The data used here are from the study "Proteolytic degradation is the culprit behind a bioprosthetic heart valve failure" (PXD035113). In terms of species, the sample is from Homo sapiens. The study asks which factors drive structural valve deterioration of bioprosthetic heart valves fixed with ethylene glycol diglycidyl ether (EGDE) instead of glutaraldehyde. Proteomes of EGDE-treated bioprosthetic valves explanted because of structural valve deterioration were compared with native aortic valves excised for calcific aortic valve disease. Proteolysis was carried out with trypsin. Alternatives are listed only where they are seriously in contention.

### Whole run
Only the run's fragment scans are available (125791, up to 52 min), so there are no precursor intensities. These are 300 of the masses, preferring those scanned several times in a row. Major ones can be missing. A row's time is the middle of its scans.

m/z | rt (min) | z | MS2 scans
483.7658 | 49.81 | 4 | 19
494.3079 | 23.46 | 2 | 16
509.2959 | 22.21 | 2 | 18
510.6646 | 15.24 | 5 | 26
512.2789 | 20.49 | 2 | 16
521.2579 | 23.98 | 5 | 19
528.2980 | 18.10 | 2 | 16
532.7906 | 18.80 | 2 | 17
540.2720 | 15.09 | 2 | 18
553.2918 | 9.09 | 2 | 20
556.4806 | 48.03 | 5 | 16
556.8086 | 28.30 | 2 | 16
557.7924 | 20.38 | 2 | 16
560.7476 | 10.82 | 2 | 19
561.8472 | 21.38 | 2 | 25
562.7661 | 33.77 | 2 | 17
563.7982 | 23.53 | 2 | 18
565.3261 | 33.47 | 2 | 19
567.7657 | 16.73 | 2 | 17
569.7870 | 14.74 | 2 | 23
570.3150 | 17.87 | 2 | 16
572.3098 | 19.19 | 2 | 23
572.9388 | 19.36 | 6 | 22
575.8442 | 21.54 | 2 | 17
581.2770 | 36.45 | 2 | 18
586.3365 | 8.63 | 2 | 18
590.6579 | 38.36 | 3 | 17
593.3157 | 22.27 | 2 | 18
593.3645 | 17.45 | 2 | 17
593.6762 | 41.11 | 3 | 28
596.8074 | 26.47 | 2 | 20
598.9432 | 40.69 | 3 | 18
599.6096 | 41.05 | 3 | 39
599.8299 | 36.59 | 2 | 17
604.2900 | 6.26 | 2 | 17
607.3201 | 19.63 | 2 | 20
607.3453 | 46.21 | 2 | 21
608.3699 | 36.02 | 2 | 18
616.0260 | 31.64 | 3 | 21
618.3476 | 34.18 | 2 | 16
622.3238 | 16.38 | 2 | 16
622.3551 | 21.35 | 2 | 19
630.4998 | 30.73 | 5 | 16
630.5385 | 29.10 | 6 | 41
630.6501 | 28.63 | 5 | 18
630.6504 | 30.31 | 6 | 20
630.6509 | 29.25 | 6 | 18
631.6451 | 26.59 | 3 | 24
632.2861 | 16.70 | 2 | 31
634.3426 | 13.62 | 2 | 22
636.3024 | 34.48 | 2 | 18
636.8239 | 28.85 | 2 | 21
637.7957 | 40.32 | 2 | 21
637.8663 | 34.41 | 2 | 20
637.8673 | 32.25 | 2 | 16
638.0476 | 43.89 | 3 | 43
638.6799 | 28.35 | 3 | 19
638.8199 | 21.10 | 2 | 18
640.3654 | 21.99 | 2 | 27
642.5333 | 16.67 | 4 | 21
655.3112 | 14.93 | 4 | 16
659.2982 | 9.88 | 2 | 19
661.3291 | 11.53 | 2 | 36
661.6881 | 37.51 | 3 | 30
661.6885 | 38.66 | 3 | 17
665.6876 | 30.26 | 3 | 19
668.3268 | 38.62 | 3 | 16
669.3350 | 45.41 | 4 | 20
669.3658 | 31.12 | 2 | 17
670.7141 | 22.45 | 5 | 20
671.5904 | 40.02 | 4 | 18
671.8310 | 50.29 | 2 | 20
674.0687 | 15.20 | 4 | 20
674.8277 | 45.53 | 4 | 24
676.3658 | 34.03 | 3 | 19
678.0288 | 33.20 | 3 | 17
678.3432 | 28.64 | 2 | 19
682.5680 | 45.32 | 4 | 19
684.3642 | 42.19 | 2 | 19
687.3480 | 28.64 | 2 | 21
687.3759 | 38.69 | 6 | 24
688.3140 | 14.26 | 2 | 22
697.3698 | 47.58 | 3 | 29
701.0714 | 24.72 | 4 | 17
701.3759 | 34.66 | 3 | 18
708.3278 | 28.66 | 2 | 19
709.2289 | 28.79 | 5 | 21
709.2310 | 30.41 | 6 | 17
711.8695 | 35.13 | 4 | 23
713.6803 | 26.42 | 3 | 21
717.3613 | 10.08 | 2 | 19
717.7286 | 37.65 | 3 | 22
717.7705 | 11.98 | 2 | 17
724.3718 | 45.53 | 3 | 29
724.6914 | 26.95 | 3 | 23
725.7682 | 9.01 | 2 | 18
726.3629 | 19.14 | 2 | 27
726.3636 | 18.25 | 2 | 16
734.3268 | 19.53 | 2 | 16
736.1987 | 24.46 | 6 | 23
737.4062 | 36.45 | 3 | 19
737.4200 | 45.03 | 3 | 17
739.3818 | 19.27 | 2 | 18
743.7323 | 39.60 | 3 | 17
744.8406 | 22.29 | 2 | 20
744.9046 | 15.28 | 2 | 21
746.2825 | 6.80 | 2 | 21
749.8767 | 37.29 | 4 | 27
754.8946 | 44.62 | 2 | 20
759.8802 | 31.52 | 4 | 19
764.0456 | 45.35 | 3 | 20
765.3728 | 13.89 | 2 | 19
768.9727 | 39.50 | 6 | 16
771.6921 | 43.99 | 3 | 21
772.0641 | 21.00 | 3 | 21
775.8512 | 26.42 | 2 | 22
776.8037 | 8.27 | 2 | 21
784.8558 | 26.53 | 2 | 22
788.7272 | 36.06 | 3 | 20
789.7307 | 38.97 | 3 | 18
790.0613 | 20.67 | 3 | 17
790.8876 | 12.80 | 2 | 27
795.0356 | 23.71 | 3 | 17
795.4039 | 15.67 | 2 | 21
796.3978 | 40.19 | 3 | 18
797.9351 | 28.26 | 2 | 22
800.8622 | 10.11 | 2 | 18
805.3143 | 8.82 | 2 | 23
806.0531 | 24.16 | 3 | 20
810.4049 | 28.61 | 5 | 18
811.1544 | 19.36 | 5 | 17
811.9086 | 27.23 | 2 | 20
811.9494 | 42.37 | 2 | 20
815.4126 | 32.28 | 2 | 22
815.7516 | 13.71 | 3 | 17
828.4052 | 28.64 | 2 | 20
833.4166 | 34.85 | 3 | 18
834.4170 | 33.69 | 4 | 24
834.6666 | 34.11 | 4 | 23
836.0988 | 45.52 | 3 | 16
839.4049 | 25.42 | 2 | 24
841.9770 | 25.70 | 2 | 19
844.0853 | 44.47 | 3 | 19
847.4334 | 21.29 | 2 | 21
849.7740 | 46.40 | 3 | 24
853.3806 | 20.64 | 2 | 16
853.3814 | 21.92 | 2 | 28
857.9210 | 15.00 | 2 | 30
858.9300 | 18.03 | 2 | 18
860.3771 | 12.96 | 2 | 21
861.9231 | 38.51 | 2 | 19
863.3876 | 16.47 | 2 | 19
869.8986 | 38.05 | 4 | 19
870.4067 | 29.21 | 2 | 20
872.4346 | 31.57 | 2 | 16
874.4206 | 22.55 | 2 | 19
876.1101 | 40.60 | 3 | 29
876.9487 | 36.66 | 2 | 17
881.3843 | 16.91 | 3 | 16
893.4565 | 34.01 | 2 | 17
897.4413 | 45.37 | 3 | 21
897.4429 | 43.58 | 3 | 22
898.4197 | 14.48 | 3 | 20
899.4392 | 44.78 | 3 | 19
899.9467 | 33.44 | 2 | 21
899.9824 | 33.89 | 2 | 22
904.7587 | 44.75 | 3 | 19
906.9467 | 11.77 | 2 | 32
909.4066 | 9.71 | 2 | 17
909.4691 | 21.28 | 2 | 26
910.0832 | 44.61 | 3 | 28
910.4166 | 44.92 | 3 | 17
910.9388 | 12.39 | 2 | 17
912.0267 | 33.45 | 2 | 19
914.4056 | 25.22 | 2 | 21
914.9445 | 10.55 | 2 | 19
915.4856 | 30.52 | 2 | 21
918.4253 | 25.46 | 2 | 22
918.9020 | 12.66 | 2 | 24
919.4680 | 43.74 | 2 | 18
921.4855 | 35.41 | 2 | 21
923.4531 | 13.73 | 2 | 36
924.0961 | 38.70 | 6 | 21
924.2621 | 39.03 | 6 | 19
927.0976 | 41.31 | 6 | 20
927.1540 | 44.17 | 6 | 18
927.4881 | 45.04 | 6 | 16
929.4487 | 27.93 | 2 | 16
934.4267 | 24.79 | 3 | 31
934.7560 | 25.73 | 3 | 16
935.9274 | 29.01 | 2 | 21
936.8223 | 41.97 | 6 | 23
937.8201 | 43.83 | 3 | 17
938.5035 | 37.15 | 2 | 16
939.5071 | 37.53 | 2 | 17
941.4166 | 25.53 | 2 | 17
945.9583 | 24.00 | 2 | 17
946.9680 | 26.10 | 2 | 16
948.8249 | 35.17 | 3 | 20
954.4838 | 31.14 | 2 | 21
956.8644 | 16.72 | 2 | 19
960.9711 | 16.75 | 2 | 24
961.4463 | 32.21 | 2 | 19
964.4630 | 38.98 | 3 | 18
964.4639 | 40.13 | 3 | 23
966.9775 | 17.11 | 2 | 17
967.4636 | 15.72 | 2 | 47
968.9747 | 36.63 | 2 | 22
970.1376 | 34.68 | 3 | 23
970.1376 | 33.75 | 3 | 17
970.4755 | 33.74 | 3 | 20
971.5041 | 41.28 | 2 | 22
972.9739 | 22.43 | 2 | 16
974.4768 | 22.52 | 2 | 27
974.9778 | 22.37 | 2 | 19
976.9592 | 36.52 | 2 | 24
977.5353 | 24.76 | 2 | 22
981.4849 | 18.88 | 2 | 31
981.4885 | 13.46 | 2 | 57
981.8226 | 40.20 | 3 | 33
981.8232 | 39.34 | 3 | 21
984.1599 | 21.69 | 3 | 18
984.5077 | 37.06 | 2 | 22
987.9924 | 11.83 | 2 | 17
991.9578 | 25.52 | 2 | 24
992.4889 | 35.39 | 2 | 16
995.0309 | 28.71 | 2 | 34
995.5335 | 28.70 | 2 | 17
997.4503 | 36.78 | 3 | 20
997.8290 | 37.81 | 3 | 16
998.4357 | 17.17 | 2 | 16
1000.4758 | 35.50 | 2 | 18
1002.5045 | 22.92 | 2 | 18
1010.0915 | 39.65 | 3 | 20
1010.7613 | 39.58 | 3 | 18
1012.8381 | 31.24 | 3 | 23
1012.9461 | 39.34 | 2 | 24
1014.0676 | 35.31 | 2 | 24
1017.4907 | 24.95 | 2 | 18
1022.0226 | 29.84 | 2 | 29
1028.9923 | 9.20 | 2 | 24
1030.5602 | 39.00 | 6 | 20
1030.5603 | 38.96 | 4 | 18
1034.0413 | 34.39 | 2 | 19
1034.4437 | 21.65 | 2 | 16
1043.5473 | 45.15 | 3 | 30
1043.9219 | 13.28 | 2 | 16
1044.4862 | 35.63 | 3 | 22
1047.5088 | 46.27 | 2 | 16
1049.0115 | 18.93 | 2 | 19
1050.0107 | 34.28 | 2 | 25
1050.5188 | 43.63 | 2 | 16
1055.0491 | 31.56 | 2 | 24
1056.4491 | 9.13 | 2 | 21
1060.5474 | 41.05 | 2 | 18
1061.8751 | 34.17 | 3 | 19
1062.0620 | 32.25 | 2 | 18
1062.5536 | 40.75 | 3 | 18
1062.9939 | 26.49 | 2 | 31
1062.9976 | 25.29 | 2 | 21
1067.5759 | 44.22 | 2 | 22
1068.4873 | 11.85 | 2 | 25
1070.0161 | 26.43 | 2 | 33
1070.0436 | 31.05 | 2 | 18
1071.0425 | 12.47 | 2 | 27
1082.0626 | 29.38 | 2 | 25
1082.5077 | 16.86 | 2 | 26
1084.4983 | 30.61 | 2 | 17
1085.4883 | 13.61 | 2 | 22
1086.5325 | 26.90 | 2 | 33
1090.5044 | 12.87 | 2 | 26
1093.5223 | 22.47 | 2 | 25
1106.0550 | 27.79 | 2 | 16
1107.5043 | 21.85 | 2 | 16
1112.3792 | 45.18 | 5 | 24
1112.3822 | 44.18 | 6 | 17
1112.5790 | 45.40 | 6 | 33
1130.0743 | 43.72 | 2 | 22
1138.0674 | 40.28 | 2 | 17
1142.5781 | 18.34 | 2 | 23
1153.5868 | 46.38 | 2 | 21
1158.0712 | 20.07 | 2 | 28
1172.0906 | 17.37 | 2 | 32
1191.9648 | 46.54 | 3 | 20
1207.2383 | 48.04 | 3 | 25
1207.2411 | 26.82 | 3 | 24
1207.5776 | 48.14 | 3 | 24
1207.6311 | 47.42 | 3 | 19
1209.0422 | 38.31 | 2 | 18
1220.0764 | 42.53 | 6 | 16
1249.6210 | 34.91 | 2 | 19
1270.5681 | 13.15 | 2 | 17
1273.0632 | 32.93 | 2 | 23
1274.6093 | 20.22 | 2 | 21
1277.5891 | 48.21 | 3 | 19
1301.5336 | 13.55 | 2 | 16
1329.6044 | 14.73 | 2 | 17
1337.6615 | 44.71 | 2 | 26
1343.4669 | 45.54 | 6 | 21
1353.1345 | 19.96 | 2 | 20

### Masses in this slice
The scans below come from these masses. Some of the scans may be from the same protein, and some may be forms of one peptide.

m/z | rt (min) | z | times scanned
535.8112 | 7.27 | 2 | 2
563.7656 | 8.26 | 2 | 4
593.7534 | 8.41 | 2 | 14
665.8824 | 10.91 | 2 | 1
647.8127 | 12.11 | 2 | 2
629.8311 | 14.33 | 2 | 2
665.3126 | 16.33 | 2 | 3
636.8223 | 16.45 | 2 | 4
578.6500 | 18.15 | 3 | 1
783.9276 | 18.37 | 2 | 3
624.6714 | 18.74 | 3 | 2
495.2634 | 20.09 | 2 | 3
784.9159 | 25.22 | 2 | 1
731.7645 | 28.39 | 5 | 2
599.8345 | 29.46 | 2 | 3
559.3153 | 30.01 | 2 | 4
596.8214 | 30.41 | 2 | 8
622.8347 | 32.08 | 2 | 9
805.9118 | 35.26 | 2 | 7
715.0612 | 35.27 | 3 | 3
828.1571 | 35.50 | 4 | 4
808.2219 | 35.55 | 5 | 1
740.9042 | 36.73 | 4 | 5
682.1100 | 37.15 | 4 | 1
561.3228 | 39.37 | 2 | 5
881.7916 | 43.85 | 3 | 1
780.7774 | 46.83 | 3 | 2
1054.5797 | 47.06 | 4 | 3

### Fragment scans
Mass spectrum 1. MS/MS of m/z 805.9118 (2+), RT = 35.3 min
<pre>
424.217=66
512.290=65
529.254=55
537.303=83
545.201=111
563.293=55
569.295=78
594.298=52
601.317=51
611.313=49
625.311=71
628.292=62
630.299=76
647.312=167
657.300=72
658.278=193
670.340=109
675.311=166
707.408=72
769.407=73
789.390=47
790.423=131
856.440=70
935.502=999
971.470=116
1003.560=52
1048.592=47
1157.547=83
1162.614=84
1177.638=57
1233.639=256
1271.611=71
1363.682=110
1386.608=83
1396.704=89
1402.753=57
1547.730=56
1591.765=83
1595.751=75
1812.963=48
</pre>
What each peak is: 1271.611 [y_12], 611.313 [b_5], 935.502 [b_9], 1048.592 [b_10 +L], 1177.638 [b_11 +E], 594.298 [b_5-NH3]
Match: EIPDRGPLGLESGDR
Reliability: 50%
Not ruled out: none found

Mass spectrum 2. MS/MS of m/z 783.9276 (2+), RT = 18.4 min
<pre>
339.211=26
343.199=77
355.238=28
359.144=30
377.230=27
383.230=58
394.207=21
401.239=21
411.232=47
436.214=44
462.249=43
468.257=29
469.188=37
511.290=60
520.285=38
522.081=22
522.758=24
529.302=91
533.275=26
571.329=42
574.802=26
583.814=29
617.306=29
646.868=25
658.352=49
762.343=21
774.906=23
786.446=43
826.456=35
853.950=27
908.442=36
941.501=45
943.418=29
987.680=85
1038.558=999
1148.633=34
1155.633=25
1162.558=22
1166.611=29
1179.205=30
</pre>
What each peak is: 571.329 [y_6], 658.352 [y_7 +S], 941.501 [y_10 +PSV], 1038.558 [y_11 +P], 1166.611 [y_12 +Q], 583.814 [y_12++], 401.239 [b_4], 529.302 [b_5 +Q], 411.232 [y_4-H2O], 826.456 [y_9-H2O], 462.249 [y_10-H2O++], 574.802 [y_12-H2O++], 383.230 [b_4-H2O], 511.290 [b_5-H2O], 343.199 [internal-LTQ]
Match: SVLTQPPSVSAAPGQK
Reliability: 90%
Not ruled out: none found

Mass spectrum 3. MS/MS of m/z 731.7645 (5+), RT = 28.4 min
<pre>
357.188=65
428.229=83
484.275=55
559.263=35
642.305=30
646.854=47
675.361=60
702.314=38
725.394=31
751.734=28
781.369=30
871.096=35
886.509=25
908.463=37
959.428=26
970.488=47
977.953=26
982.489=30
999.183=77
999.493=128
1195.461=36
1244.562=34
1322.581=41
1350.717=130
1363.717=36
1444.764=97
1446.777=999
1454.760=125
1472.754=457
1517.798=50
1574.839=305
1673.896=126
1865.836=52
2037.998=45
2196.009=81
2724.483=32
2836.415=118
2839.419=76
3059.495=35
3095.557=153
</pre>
What each peak is: 886.509 [y_8], 646.854 [y_11++ +YSR], 675.361 [y_12++ +G], 1446.777 [y_13 +P], 1517.798 [y_14 +A], 1574.839 [y_15 +G], 1673.896 [y_16 +V], 1454.760 [y_28++], 999.183 [y_29+++ +S], 357.188 [b_3 +LGW], 428.229 [b_4 +A], 559.263 [b_5 +M], 642.305 [b_6-H2O], 1865.836 [b_18-NH3]
Match: LGWAMTSADLNQDGHGDLVVGAPGYSRPGHIHIGR
Reliability: 90%
Not ruled out: none found

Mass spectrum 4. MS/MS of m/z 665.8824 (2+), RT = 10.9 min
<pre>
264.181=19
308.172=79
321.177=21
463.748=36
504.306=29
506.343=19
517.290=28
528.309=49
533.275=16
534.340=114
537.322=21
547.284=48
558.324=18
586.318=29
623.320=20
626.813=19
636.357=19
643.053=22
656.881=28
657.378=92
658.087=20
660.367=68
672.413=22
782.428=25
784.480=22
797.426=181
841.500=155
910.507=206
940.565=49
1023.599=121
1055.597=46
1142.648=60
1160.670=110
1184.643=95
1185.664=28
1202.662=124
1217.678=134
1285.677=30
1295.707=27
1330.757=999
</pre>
What each peak is: 547.284 [y_4], 660.367 [y_5 +I], 797.426 [y_6 +H], 910.507 [y_7 +L], 1023.599 [y_8 +L], 1160.670 [y_9 +H], 1217.678 [y_10 +G], 308.172 [b_3 +LGH], 534.340 [b_5 +LL], 784.480 [b_7 +HI], 1055.597 [b_9 +RD], 528.309 [b_9++], 1184.643 [b_10 +E], 1142.648 [y_9-H2O], 506.343 [a_5], 656.881 [precursor-H2O++], 657.378 [precursor-NH3++], 1330.757 [precursor]
Match: LGHLLHIRDEK
Reliability: 99%
Not ruled out: none found

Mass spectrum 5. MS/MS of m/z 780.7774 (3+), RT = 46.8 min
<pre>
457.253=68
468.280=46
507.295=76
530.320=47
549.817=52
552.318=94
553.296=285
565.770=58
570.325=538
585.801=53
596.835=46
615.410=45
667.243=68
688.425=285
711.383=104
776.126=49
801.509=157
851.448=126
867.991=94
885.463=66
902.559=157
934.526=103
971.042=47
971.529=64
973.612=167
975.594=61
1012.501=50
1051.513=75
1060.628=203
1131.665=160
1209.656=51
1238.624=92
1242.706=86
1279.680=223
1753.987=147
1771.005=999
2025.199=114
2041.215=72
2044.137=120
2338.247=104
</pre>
What each peak is: 688.425 [y_6], 801.509 [y_7 +L], 902.559 [y_8 +T], 1060.628 [y_10 +SA], 1131.665 [y_11 +A], 1771.005 [y_17], 570.325 [b_6], 1209.656 [b_12], 1242.706 [y_12-NH3], 1753.987 [y_17-NH3], 552.318 [b_6-H2O], 553.296 [b_6-NH3]
Match: NALTGLPPGLFQASATLDTLVLK
Reliability: 90%
Not ruled out: none found

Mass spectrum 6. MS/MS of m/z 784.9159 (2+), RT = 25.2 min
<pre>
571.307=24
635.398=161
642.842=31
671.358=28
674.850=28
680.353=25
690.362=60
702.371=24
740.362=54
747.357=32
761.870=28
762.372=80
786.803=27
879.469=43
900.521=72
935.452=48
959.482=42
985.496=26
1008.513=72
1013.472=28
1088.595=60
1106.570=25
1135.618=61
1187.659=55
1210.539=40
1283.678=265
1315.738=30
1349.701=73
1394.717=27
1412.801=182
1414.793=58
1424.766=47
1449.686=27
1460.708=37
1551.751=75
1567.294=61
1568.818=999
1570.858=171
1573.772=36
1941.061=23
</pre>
What each peak is: 635.398 [y_5], 879.469 [y_7 +ED], 1008.513 [y_8 +E], 1283.678 [y_10 +FK], 690.362 [b_5], 1394.717 [b_11], 1013.472 [b_8-H2O], 1568.818 [precursor]
Match: WVFKEEDPIHLR
Reliability: 90%
Not ruled out: none found

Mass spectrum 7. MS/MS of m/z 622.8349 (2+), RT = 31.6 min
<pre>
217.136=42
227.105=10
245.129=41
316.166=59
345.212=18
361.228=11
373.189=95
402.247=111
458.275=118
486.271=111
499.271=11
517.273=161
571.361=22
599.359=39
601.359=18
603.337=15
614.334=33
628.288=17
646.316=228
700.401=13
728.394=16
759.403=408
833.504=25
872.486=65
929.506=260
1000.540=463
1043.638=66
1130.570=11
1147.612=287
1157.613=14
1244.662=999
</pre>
What each peak is: 646.316 [y_6], 759.403 [y_7 +L], 872.486 [y_8 +L], 373.189 [b_3 +LVC[+57.0215]], 486.271 [b_4 +L], 599.359 [b_5 +L], 571.361 [a_5], 614.334 [precursor-NH3++], 1244.662 [precursor]
Match: LVC[+57.0215]LLPSSQ[+0.9840]AR
Reliability: 40%
Not ruled out: none found

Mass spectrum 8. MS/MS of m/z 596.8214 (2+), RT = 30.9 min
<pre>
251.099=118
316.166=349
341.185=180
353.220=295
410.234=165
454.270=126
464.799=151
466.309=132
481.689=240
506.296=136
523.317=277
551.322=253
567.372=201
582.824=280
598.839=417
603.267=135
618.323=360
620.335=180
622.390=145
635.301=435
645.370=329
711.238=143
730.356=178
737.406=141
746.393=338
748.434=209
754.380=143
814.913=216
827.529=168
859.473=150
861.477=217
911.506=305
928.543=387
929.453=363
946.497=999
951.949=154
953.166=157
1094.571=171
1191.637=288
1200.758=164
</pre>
What each peak is: 618.323 [y_5], 746.393 [y_6 +Q], 859.473 [y_7 +L], 946.497 [y_8 +S], 316.166 [b_3-H2O], 929.453 [b_8-H2O]
Match: VFSLQWGEVK
Reliability: 90%
Not ruled out: none found

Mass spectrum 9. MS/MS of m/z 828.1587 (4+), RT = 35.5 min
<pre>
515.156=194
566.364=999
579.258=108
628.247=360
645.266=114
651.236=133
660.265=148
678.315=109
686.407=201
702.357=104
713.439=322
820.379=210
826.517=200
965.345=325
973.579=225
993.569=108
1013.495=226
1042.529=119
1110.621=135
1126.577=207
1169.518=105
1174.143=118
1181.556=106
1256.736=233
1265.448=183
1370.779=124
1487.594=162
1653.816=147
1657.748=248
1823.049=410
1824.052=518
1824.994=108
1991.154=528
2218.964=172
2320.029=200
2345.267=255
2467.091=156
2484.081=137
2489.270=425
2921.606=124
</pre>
What each peak is: 566.364 [y_5], 713.439 [y_6 +F], 826.517 [y_7 +L], 973.579 [y_8 +F], 1256.736 [y_11 +PSV], 1370.779 [y_13 +GG], 1823.049 [y_17], 1991.154 [y_19 +PA], 1487.594 [b_13], 2484.081 [b_23], 651.236 [b_11-H2O++], 2320.029 [b_22-NH3], 2467.091 [b_23-NH3], 1824.052 [y_17 13C]
Match: SC[+57.0215]DTPPPC[+57.0215]PRC[+47.9847]PAPELLGGPSVFLFPPKPK
Reliability: 25%
Not ruled out: none found

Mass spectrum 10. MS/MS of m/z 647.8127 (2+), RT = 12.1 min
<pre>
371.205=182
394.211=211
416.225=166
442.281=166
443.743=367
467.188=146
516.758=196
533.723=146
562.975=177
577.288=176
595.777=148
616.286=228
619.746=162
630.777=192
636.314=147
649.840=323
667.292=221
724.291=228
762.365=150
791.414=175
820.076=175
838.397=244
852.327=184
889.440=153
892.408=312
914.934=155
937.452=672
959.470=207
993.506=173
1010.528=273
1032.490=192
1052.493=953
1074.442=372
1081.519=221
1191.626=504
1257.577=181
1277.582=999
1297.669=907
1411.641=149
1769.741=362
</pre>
What each peak is: 838.397 [y_6], 937.452 [y_7 +V], 1052.493 [y_8 +D], 892.408 [b_7]
Match: NKDVFQC[+57.0215]EVR
Reliability: 90%
Not ruled out: none found

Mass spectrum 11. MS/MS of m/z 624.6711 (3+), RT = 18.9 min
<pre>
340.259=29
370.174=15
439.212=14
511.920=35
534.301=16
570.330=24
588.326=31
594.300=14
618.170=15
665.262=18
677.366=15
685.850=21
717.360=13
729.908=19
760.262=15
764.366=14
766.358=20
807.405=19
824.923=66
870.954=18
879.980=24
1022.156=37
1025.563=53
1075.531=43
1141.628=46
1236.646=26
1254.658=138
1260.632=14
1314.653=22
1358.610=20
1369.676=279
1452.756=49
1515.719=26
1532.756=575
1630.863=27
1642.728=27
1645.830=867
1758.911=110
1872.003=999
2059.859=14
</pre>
What each peak is: 1254.658 [y_11], 1369.676 [y_12 +D], 1532.756 [y_13 +Y], 1645.830 [y_14 +I], 1758.911 [y_15 +L], 340.259 [b_3 +LLI], 370.174 [y_3-NH3], 1236.646 [y_11-H2O], 1515.719 [y_13-NH3], 870.954 [y_15-H2O++], 1872.003 [precursor]
Match: LLIYDN[+0.9840]NKRPSGIPDR
Reliability: 15%
Not ruled out: LLIYDNN[+0.9840]KRPSGIPDR, probability 15%
The doubt is over which residue is modified.

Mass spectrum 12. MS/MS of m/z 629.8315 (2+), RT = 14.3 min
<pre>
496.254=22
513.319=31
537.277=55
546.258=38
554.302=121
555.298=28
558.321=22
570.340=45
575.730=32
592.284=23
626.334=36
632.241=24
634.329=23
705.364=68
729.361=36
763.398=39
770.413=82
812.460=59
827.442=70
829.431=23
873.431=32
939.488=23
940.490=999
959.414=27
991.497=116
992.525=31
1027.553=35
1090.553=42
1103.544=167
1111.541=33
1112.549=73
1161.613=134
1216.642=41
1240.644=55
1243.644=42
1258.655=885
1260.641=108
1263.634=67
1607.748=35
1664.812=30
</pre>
What each peak is: 554.302 [y_4], 991.497 [y_8], 496.254 [y_8++], 1090.553 [y_9 +V], 1161.613 [y_10 +A], 634.329 [b_6], 705.364 [b_7 +A], 1112.549 [b_10 +PYF], 537.277 [y_4-NH3], 873.431 [y_7-NH3], 1258.655 [precursor]
Match: PAVTQHAPYFK
Reliability: 99%
Not ruled out: none found

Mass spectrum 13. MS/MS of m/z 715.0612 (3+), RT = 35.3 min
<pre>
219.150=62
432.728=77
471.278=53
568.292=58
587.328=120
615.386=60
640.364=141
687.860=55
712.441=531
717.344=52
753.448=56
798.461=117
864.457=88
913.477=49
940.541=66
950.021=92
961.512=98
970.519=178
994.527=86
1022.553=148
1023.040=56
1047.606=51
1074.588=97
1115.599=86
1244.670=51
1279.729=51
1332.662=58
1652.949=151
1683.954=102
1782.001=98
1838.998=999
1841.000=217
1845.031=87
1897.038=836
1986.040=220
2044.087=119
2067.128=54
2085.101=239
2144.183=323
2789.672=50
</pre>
What each peak is: 864.457 [y_8], 432.728 [y_8++], 1074.588 [y_10 +PL], 587.328 [y_11++ +V], 970.519 [b_8], 1279.729 [b_11 +VPL], 640.364 [b_11++]
Match: IRWNASLEVPLASSIRTMV
Reliability: 60%
Not ruled out: none found

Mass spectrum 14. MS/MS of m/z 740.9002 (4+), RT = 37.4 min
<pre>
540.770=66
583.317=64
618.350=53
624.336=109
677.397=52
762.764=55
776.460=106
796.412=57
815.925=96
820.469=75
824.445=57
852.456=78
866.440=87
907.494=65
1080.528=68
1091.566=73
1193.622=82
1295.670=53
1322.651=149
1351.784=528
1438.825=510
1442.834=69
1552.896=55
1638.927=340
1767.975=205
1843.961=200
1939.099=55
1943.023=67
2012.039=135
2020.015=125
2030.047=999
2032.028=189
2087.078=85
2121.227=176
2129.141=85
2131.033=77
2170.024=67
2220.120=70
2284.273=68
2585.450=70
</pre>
What each peak is: 1351.784 [y_11], 1438.825 [y_12 +S], 776.460 [y_13++ +L], 1638.927 [y_14 +S], 1767.975 [y_15 +E], 1080.528 [b_10], 540.770 [b_10++], 1193.622 [b_11 +L], 1322.651 [b_12 +E], 796.412 [b_15-H2O++]
Match: LQELHLSSN[+0.9840]GLESLSPEFLRPVPQLR
Reliability: 50%
Not ruled out: LQ[+0.9840]ELHLSSNGLESLSPEFLRPVPQLR, probability 10%
The doubt is over which residue is modified.

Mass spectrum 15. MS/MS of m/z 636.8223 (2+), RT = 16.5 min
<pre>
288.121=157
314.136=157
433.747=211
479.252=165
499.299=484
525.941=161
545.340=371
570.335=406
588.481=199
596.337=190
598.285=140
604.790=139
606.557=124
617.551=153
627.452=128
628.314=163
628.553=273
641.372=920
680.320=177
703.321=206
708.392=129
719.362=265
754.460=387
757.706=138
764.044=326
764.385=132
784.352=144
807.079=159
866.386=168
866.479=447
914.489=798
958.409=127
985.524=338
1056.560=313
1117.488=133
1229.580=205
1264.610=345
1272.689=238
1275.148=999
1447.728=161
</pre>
What each peak is: 499.299 [y_5], 570.335 [y_6 +A], 641.372 [y_7 +A], 754.460 [y_8 +L], 914.489 [y_9 +C[+57.0215]], 985.524 [y_10 +A], 1056.560 [y_11 +A], 288.121 [b_3 +SEA], 628.314 [precursor-NH3++]
Match: SEAAC[+57.0215]LAAGPGIR
Reliability: 99%
Not ruled out: none found

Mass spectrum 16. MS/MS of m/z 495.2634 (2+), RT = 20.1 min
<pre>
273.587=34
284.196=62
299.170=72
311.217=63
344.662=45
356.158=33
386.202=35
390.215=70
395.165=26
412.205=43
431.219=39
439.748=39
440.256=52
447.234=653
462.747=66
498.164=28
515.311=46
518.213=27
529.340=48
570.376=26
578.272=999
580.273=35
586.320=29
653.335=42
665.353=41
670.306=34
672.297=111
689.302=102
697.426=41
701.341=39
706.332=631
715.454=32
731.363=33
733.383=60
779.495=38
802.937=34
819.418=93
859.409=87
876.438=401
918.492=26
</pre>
What each peak is: 390.215 [y_3 +TNR], 447.234 [y_4 +G], 578.272 [y_5 +M], 706.332 [y_6 +Q], 819.418 [y_7 +L], 876.438 [y_8 +G], 284.196 [b_3 +IGL], 689.302 [y_6-NH3], 344.662 [y_6-H2O++], 859.409 [y_8-NH3], 299.170 [internal-GLQ]
Match: IGLQMGTNR
Reliability: 99%
Not ruled out: none found

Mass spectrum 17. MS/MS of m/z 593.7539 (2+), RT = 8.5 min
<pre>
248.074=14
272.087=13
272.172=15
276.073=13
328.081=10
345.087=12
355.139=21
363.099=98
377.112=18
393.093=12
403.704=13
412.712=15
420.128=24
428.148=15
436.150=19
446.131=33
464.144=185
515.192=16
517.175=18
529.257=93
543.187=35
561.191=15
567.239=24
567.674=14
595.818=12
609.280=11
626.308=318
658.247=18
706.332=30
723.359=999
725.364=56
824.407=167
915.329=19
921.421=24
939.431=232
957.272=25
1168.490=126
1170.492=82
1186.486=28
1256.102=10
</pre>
What each peak is: 272.172 [y_2 +PR], 529.257 [y_4 +PC[+57.0215]], 626.308 [y_5 +P], 723.359 [y_6 +P], 824.407 [y_7 +T], 412.712 [y_7++], 939.431 [y_8 +D], 248.074 [b_2 +SC[+57.0215]], 363.099 [b_3 +D], 464.144 [b_4 +T], 561.191 [b_5 +P], 658.247 [b_6 +P], 915.329 [b_8 +PC[+57.0215]], 609.280 [y_5-NH3], 706.332 [y_6-NH3], 403.704 [y_7-H2O++], 921.421 [y_8-H2O], 345.087 [b_3-H2O], 446.131 [b_4-H2O], 543.187 [b_5-H2O], 436.150 [a_4], 377.112 [internal-C[+57.0215]DT]
Match: SC[+57.0215]DTPPPC[+57.0215]PR
Reliability: 99%
Not ruled out: none found

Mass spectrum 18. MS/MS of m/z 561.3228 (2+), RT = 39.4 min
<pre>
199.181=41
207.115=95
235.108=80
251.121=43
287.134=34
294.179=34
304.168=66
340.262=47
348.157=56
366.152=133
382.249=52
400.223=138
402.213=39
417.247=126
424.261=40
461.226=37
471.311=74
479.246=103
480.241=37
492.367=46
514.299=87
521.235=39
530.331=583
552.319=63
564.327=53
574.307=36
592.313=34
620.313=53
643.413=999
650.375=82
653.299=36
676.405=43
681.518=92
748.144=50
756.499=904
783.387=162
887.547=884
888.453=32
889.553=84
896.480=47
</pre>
What each peak is: 417.247 [y_3 +LER], 530.331 [y_4 +I], 643.413 [y_5 +L], 756.499 [y_6 +L], 887.547 [y_7 +M], 235.108 [b_2 +SF], 366.152 [b_3 +M], 592.313 [b_5 +LL], 287.134 [y_2-NH3], 400.223 [y_3-NH3], 461.226 [b_4-H2O], 574.307 [b_5-H2O], 207.115 [a_2], 552.319 [precursor-H2O++], 340.262 [internal-LLI]
Match: SFMLLILER
Reliability: 99%
Not ruled out: none found

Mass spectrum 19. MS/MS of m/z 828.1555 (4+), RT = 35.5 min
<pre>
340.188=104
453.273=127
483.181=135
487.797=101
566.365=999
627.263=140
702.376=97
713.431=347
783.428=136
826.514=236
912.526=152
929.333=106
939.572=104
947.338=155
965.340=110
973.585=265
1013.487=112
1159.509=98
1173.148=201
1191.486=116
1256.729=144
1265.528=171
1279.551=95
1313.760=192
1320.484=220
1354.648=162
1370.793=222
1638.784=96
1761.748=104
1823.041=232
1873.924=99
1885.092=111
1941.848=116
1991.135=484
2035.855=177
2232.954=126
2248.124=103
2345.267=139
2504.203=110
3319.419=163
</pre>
What each peak is: 566.365 [y_5], 713.431 [y_6 +F], 826.514 [y_7 +L], 973.585 [y_8 +F], 1256.729 [y_11 +PSV], 1313.760 [y_12 +G], 1823.041 [y_17], 1991.135 [y_19 +PA], 2035.855 [b_19-H2O], 340.188 [internal-PEL], 453.273 [internal-PELL]
Match: SC[+57.0215]DTPPPC[+57.0215]PRC[+47.9847]PAPELLGGPSVFLFPPKPK
Reliability: 30%
Not ruled out: none found

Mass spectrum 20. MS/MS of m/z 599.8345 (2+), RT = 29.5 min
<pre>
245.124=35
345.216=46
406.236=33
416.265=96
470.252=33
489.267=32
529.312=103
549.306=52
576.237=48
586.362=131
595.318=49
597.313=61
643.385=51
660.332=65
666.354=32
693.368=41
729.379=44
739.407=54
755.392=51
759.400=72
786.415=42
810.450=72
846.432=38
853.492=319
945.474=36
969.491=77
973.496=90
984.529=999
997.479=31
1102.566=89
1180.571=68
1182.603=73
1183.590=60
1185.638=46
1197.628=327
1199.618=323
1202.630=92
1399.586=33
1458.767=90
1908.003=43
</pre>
What each peak is: 416.265 [y_4], 586.362 [y_6 +GL], 643.385 [y_7 +G], 853.492 [y_9 +N[-17.0265]L], 984.529 [y_10 +M], 549.306 [y_11++ +L]
Match: TLMN[-17.0265]LGGLAVAR
Reliability: 70%
Not ruled out: none found

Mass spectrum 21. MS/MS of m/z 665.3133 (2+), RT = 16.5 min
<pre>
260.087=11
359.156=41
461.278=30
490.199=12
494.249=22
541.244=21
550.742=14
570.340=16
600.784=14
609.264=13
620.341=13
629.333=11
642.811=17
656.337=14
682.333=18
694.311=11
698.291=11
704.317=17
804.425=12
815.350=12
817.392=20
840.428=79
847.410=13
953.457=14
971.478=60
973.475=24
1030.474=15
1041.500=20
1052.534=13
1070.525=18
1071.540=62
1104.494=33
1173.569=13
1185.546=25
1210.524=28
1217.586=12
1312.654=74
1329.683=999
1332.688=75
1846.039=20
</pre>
What each peak is: 461.278 [y_3 +WKK], 840.428 [y_6 +YTD], 971.478 [y_7 +M], 1070.525 [y_8 +V], 1185.546 [y_9 +D], 260.087 [b_2 +[+57.0215]-SD], 359.156 [b_3 +V], 490.199 [b_4 +M], 953.457 [y_7-H2O], 1052.534 [y_8-H2O]
Match: [+57.0215]-SDVMYTDWKK
Reliability: 80%
Not ruled out: SD[+57.0215]VMYTDWKK, probability 5%
The doubt is over which residue is modified.

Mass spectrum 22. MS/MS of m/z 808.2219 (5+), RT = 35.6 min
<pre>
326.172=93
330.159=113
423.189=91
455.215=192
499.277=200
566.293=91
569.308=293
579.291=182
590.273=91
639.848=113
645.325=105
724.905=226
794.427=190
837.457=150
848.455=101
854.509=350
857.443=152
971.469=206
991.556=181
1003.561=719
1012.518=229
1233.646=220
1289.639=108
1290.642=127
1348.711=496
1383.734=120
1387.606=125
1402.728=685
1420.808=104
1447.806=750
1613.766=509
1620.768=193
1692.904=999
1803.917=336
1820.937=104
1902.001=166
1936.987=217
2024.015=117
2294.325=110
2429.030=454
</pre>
What each peak is: 854.509 [y_7], 991.556 [y_8 +H], 1692.904 [y_14], 1820.937 [y_15 +Q], 1348.711 [b_14], 1447.806 [b_15 +V], 837.457 [b_17++ +PE], 1902.001 [b_19 +VE], 724.905 [y_12-H2O++], 1803.917 [y_15-NH3], 326.172 [internal-VPE], 455.215 [internal-PEVE]
Match: AVLHIGEKGTEAAAVPEVELSDQPENTFLHPIIQIDR
Reliability: 60%
Not ruled out: none found

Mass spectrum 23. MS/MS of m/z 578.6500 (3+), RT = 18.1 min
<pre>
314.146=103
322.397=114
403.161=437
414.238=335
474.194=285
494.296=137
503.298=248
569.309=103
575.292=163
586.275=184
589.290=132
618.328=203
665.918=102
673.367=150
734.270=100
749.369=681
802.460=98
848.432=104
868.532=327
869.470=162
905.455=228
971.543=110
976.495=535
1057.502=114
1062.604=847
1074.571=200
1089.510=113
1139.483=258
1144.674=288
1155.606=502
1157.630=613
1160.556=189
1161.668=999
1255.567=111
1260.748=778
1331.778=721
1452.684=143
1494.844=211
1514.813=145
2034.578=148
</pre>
What each peak is: 868.532 [y_8], 503.298 [y_9++ +H], 1062.604 [y_10 +G], 1161.668 [y_11 +V], 1260.748 [y_12 +V], 1331.778 [y_13 +A], 1494.844 [y_14 +Y], 403.161 [b_3 +[-18.0106]-EQY], 474.194 [b_4 +A], 494.296 [y_9-H2O++]
Match: [-18.0106]-EQYAVVGHSAHIVTLK
Reliability: 40%
Not ruled out: none found

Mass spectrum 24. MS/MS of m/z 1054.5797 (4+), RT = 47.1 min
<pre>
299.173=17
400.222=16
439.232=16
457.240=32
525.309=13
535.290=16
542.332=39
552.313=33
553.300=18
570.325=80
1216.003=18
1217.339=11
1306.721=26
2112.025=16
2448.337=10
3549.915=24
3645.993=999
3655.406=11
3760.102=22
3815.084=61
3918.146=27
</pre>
What each peak is: 3645.993 [y_33], 1216.003 [y_33+++], 299.173 [b_3 +NAL], 400.222 [b_4 +T], 457.240 [b_5 +G], 570.325 [b_6 +L], 439.232 [b_5-H2O], 552.313 [b_6-H2O], 553.300 [b_6-NH3], 542.332 [a_6]
Match: NALTGLPPGLFQASATLDTLVLKENQLEVLEVSWLHGLK
Reliability: 60%
Not ruled out: none found

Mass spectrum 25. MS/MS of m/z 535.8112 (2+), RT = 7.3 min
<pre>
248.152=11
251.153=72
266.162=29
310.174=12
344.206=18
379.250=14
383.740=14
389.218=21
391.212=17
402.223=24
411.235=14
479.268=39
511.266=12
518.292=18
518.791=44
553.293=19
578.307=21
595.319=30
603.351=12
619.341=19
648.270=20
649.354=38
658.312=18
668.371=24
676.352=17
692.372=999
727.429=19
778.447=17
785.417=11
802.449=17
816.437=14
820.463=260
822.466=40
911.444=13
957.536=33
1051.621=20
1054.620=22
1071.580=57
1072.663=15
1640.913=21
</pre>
What each peak is: 595.319 [y_5], 692.372 [y_6 +P], 820.463 [y_7 +K], 957.536 [y_8 +H], 479.268 [y_8++], 251.153 [b_2 +LH], 379.250 [b_3 +K], 802.449 [y_7-H2O], 402.223 [y_7-NH3++], 389.218 [b_7-H2O++], 266.162 [internal-HK]
Match: LHKPGVYTR
Reliability: 95%
Not ruled out: none found

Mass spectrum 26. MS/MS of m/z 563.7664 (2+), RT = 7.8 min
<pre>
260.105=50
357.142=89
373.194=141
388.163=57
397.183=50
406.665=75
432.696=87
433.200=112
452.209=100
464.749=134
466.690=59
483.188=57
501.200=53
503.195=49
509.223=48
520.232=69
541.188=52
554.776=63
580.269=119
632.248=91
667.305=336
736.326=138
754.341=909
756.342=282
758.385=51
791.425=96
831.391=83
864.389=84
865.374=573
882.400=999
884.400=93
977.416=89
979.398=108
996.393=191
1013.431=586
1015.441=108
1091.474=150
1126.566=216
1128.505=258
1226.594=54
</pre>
What each peak is: 452.209 [y_4], 580.269 [y_5 +Q], 667.305 [y_6 +S], 754.341 [y_7 +S], 882.400 [y_8 +Q], 1013.431 [y_9 +M], 373.194 [b_3 +IMQ], 736.326 [y_7-H2O], 864.389 [y_8-H2O], 865.374 [y_8-NH3], 432.696 [y_8-H2O++], 996.393 [y_9-NH3], 260.105 [internal-MQ]
Match: IMQSSQSMSK
Reliability: 99%
Not ruled out: none found

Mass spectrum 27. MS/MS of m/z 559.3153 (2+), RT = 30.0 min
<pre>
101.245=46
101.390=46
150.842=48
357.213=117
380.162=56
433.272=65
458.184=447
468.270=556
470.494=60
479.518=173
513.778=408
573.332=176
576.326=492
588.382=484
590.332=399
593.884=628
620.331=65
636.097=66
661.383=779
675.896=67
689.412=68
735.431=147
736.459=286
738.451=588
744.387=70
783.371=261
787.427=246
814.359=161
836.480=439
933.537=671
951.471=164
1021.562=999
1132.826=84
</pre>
What each peak is: 588.382 [y_5], 735.431 [y_6 +F], 836.480 [y_7 +T], 933.537 [y_8 +P], 744.387 [b_7], 357.213 [y_3-NH3]
Match: PSPTFLTQVK
Reliability: 99%
Not ruled out: none found

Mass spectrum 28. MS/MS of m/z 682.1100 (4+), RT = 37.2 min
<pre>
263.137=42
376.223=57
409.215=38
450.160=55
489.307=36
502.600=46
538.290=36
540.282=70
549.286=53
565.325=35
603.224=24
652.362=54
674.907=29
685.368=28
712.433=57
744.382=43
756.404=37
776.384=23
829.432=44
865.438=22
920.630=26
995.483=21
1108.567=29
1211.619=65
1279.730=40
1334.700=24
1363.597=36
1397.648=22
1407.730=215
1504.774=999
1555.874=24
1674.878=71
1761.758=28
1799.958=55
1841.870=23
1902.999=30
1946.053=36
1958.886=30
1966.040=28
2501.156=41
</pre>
What each peak is: 1211.619 [y_10], 1407.730 [y_12 +PV], 1504.774 [y_13 +P], 1674.878 [y_15 +GL], 1902.999 [y_17 +DL], 263.137 [b_2 +VY], 376.223 [b_3 +L], 489.307 [b_4 +I], 652.362 [b_5 +Y], 1108.567 [b_10], 540.282 [y_9-NH3++], 744.382 [y_13-NH3++], 829.432 [y_15-NH3++], 450.160 [internal-YGND]
Match: VYLIYGNDLGLPPVDLDLDKEAHR
Reliability: 90%
Not ruled out: none found

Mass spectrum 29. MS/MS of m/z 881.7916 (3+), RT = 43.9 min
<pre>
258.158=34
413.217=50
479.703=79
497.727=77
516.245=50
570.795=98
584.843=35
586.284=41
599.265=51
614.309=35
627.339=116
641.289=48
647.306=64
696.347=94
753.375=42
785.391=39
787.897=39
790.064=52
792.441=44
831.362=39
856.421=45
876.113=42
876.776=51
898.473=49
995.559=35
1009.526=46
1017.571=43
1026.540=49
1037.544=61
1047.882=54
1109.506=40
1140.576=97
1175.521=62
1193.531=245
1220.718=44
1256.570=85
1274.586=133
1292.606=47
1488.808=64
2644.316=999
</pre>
What each peak is: 785.391 [y_7], 898.473 [y_8 +L], 627.339 [y_11++ +NLK], 831.362 [b_7], 1037.544 [b_18++], 1009.526 [y_9-NH3]
Match: DLKC[+57.0215]ENALLQGFNLKLTDFGFAK as its M+1 isotope
Reliability: 55%
Not ruled out: none found

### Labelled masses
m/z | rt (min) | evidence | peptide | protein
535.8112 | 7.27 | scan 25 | LHKPGVYTR | HGFAC
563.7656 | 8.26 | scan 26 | IMQSSQSMSK | ATRN
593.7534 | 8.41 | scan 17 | SC[+57.0215]DTPPPC[+57.0215]PR | IGHG3
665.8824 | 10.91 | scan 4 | LGHLLHIRDEK | GPLD1
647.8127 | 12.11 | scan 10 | NKDVFQC[+57.0215]EVR | SERPINE2
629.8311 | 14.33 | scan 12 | PAVTQHAPYFK | PRDX3
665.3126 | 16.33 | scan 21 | [+57.0215]-SDVMYTDWKK (site uncertain) | ORM2
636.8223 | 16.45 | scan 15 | SEAAC[+57.0215]LAAGPGIR | ATRN
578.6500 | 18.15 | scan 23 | [-18.0106]-EQYAVVGHSAHIVTLK (only a guess) | ATRN, if the peptide is right
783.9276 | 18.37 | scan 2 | SVLTQPPSVSAAPGQK | IGLV1-51
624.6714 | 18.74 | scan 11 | LLIYDN[+0.9840]NKRPSGIPDR (only a guess) | IGLV1-51, if the peptide is right
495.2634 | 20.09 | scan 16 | IGLQMGTNR | TAGLN2
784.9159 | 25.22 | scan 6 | WVFKEEDPIHLR | FCGR3A (or a close relative)
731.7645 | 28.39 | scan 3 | LGWAMTSADLNQDGHGDLVVGAPGYSRPGHIHIGR | GPLD1
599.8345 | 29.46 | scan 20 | TLMN[-17.0265]LGGLAVAR (uncertain) | TAGLN2, if the peptide is right
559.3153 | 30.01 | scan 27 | PSPTFLTQVK | APOC2
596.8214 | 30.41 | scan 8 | VFSLQWGEVK | CFI
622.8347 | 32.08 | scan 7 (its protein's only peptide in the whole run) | LVC[+57.0215]LLPSSQ[+0.9840]AR (only a guess) | MARF1, if the peptide is right (rests on one peptide)
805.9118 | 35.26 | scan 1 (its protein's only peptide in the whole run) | EIPDRGPLGLESGDR (uncertain) | HSF4, if the peptide is right (rests on one peptide)
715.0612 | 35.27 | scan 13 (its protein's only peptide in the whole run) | IRWNASLEVPLASSIRTMV (uncertain) | STON2, if the peptide is right (rests on one peptide)
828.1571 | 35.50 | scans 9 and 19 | SC[+57.0215]DTPPPC[+57.0215]PRC[+47.9847]PAPELLGGPSVFLFPPKPK (only a guess) | IGHG3, if the peptide is right
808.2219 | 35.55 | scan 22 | AVLHIGEKGTEAAAVPEVELSDQPENTFLHPIIQIDR (uncertain) | SERPINA7, if the peptide is right
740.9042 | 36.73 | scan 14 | LQELHLSSN[+0.9840]GLESLSPEFLRPVPQLR (only a guess) | LRG1, if the peptide is right
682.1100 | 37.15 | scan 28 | VYLIYGNDLGLPPVDLDLDKEAHR | GPLD1
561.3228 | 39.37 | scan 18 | SFMLLILER | SERPINA7
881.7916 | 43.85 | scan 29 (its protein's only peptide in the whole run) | DLKC[+57.0215]ENALLQGFNLKLTDFGFAK as its M+1 isotope (uncertain) | TSSK3, if the peptide is right (rests on one peptide)
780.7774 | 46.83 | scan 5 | NALTGLPPGLFQASATLDTLVLK | LRG1
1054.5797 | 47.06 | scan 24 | NALTGLPPGLFQASATLDTLVLKENQLEVLEVSWLHGLK (uncertain) | LRG1, if the peptide is right

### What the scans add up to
- Scans 3, 4 and 28: 3 peptides of Phosphatidylinositol-glycan-specific phospholipase D (GPLD1, P80108). These scans cover residues 381-439 and 608-618 of its 840 residues.
- Scans 15 and 26: 2 peptides of Attractin (ATRN, O75882). These scans cover residues 653-665 and 841-850 of its 1429 residues. Scan 23 may belong here too.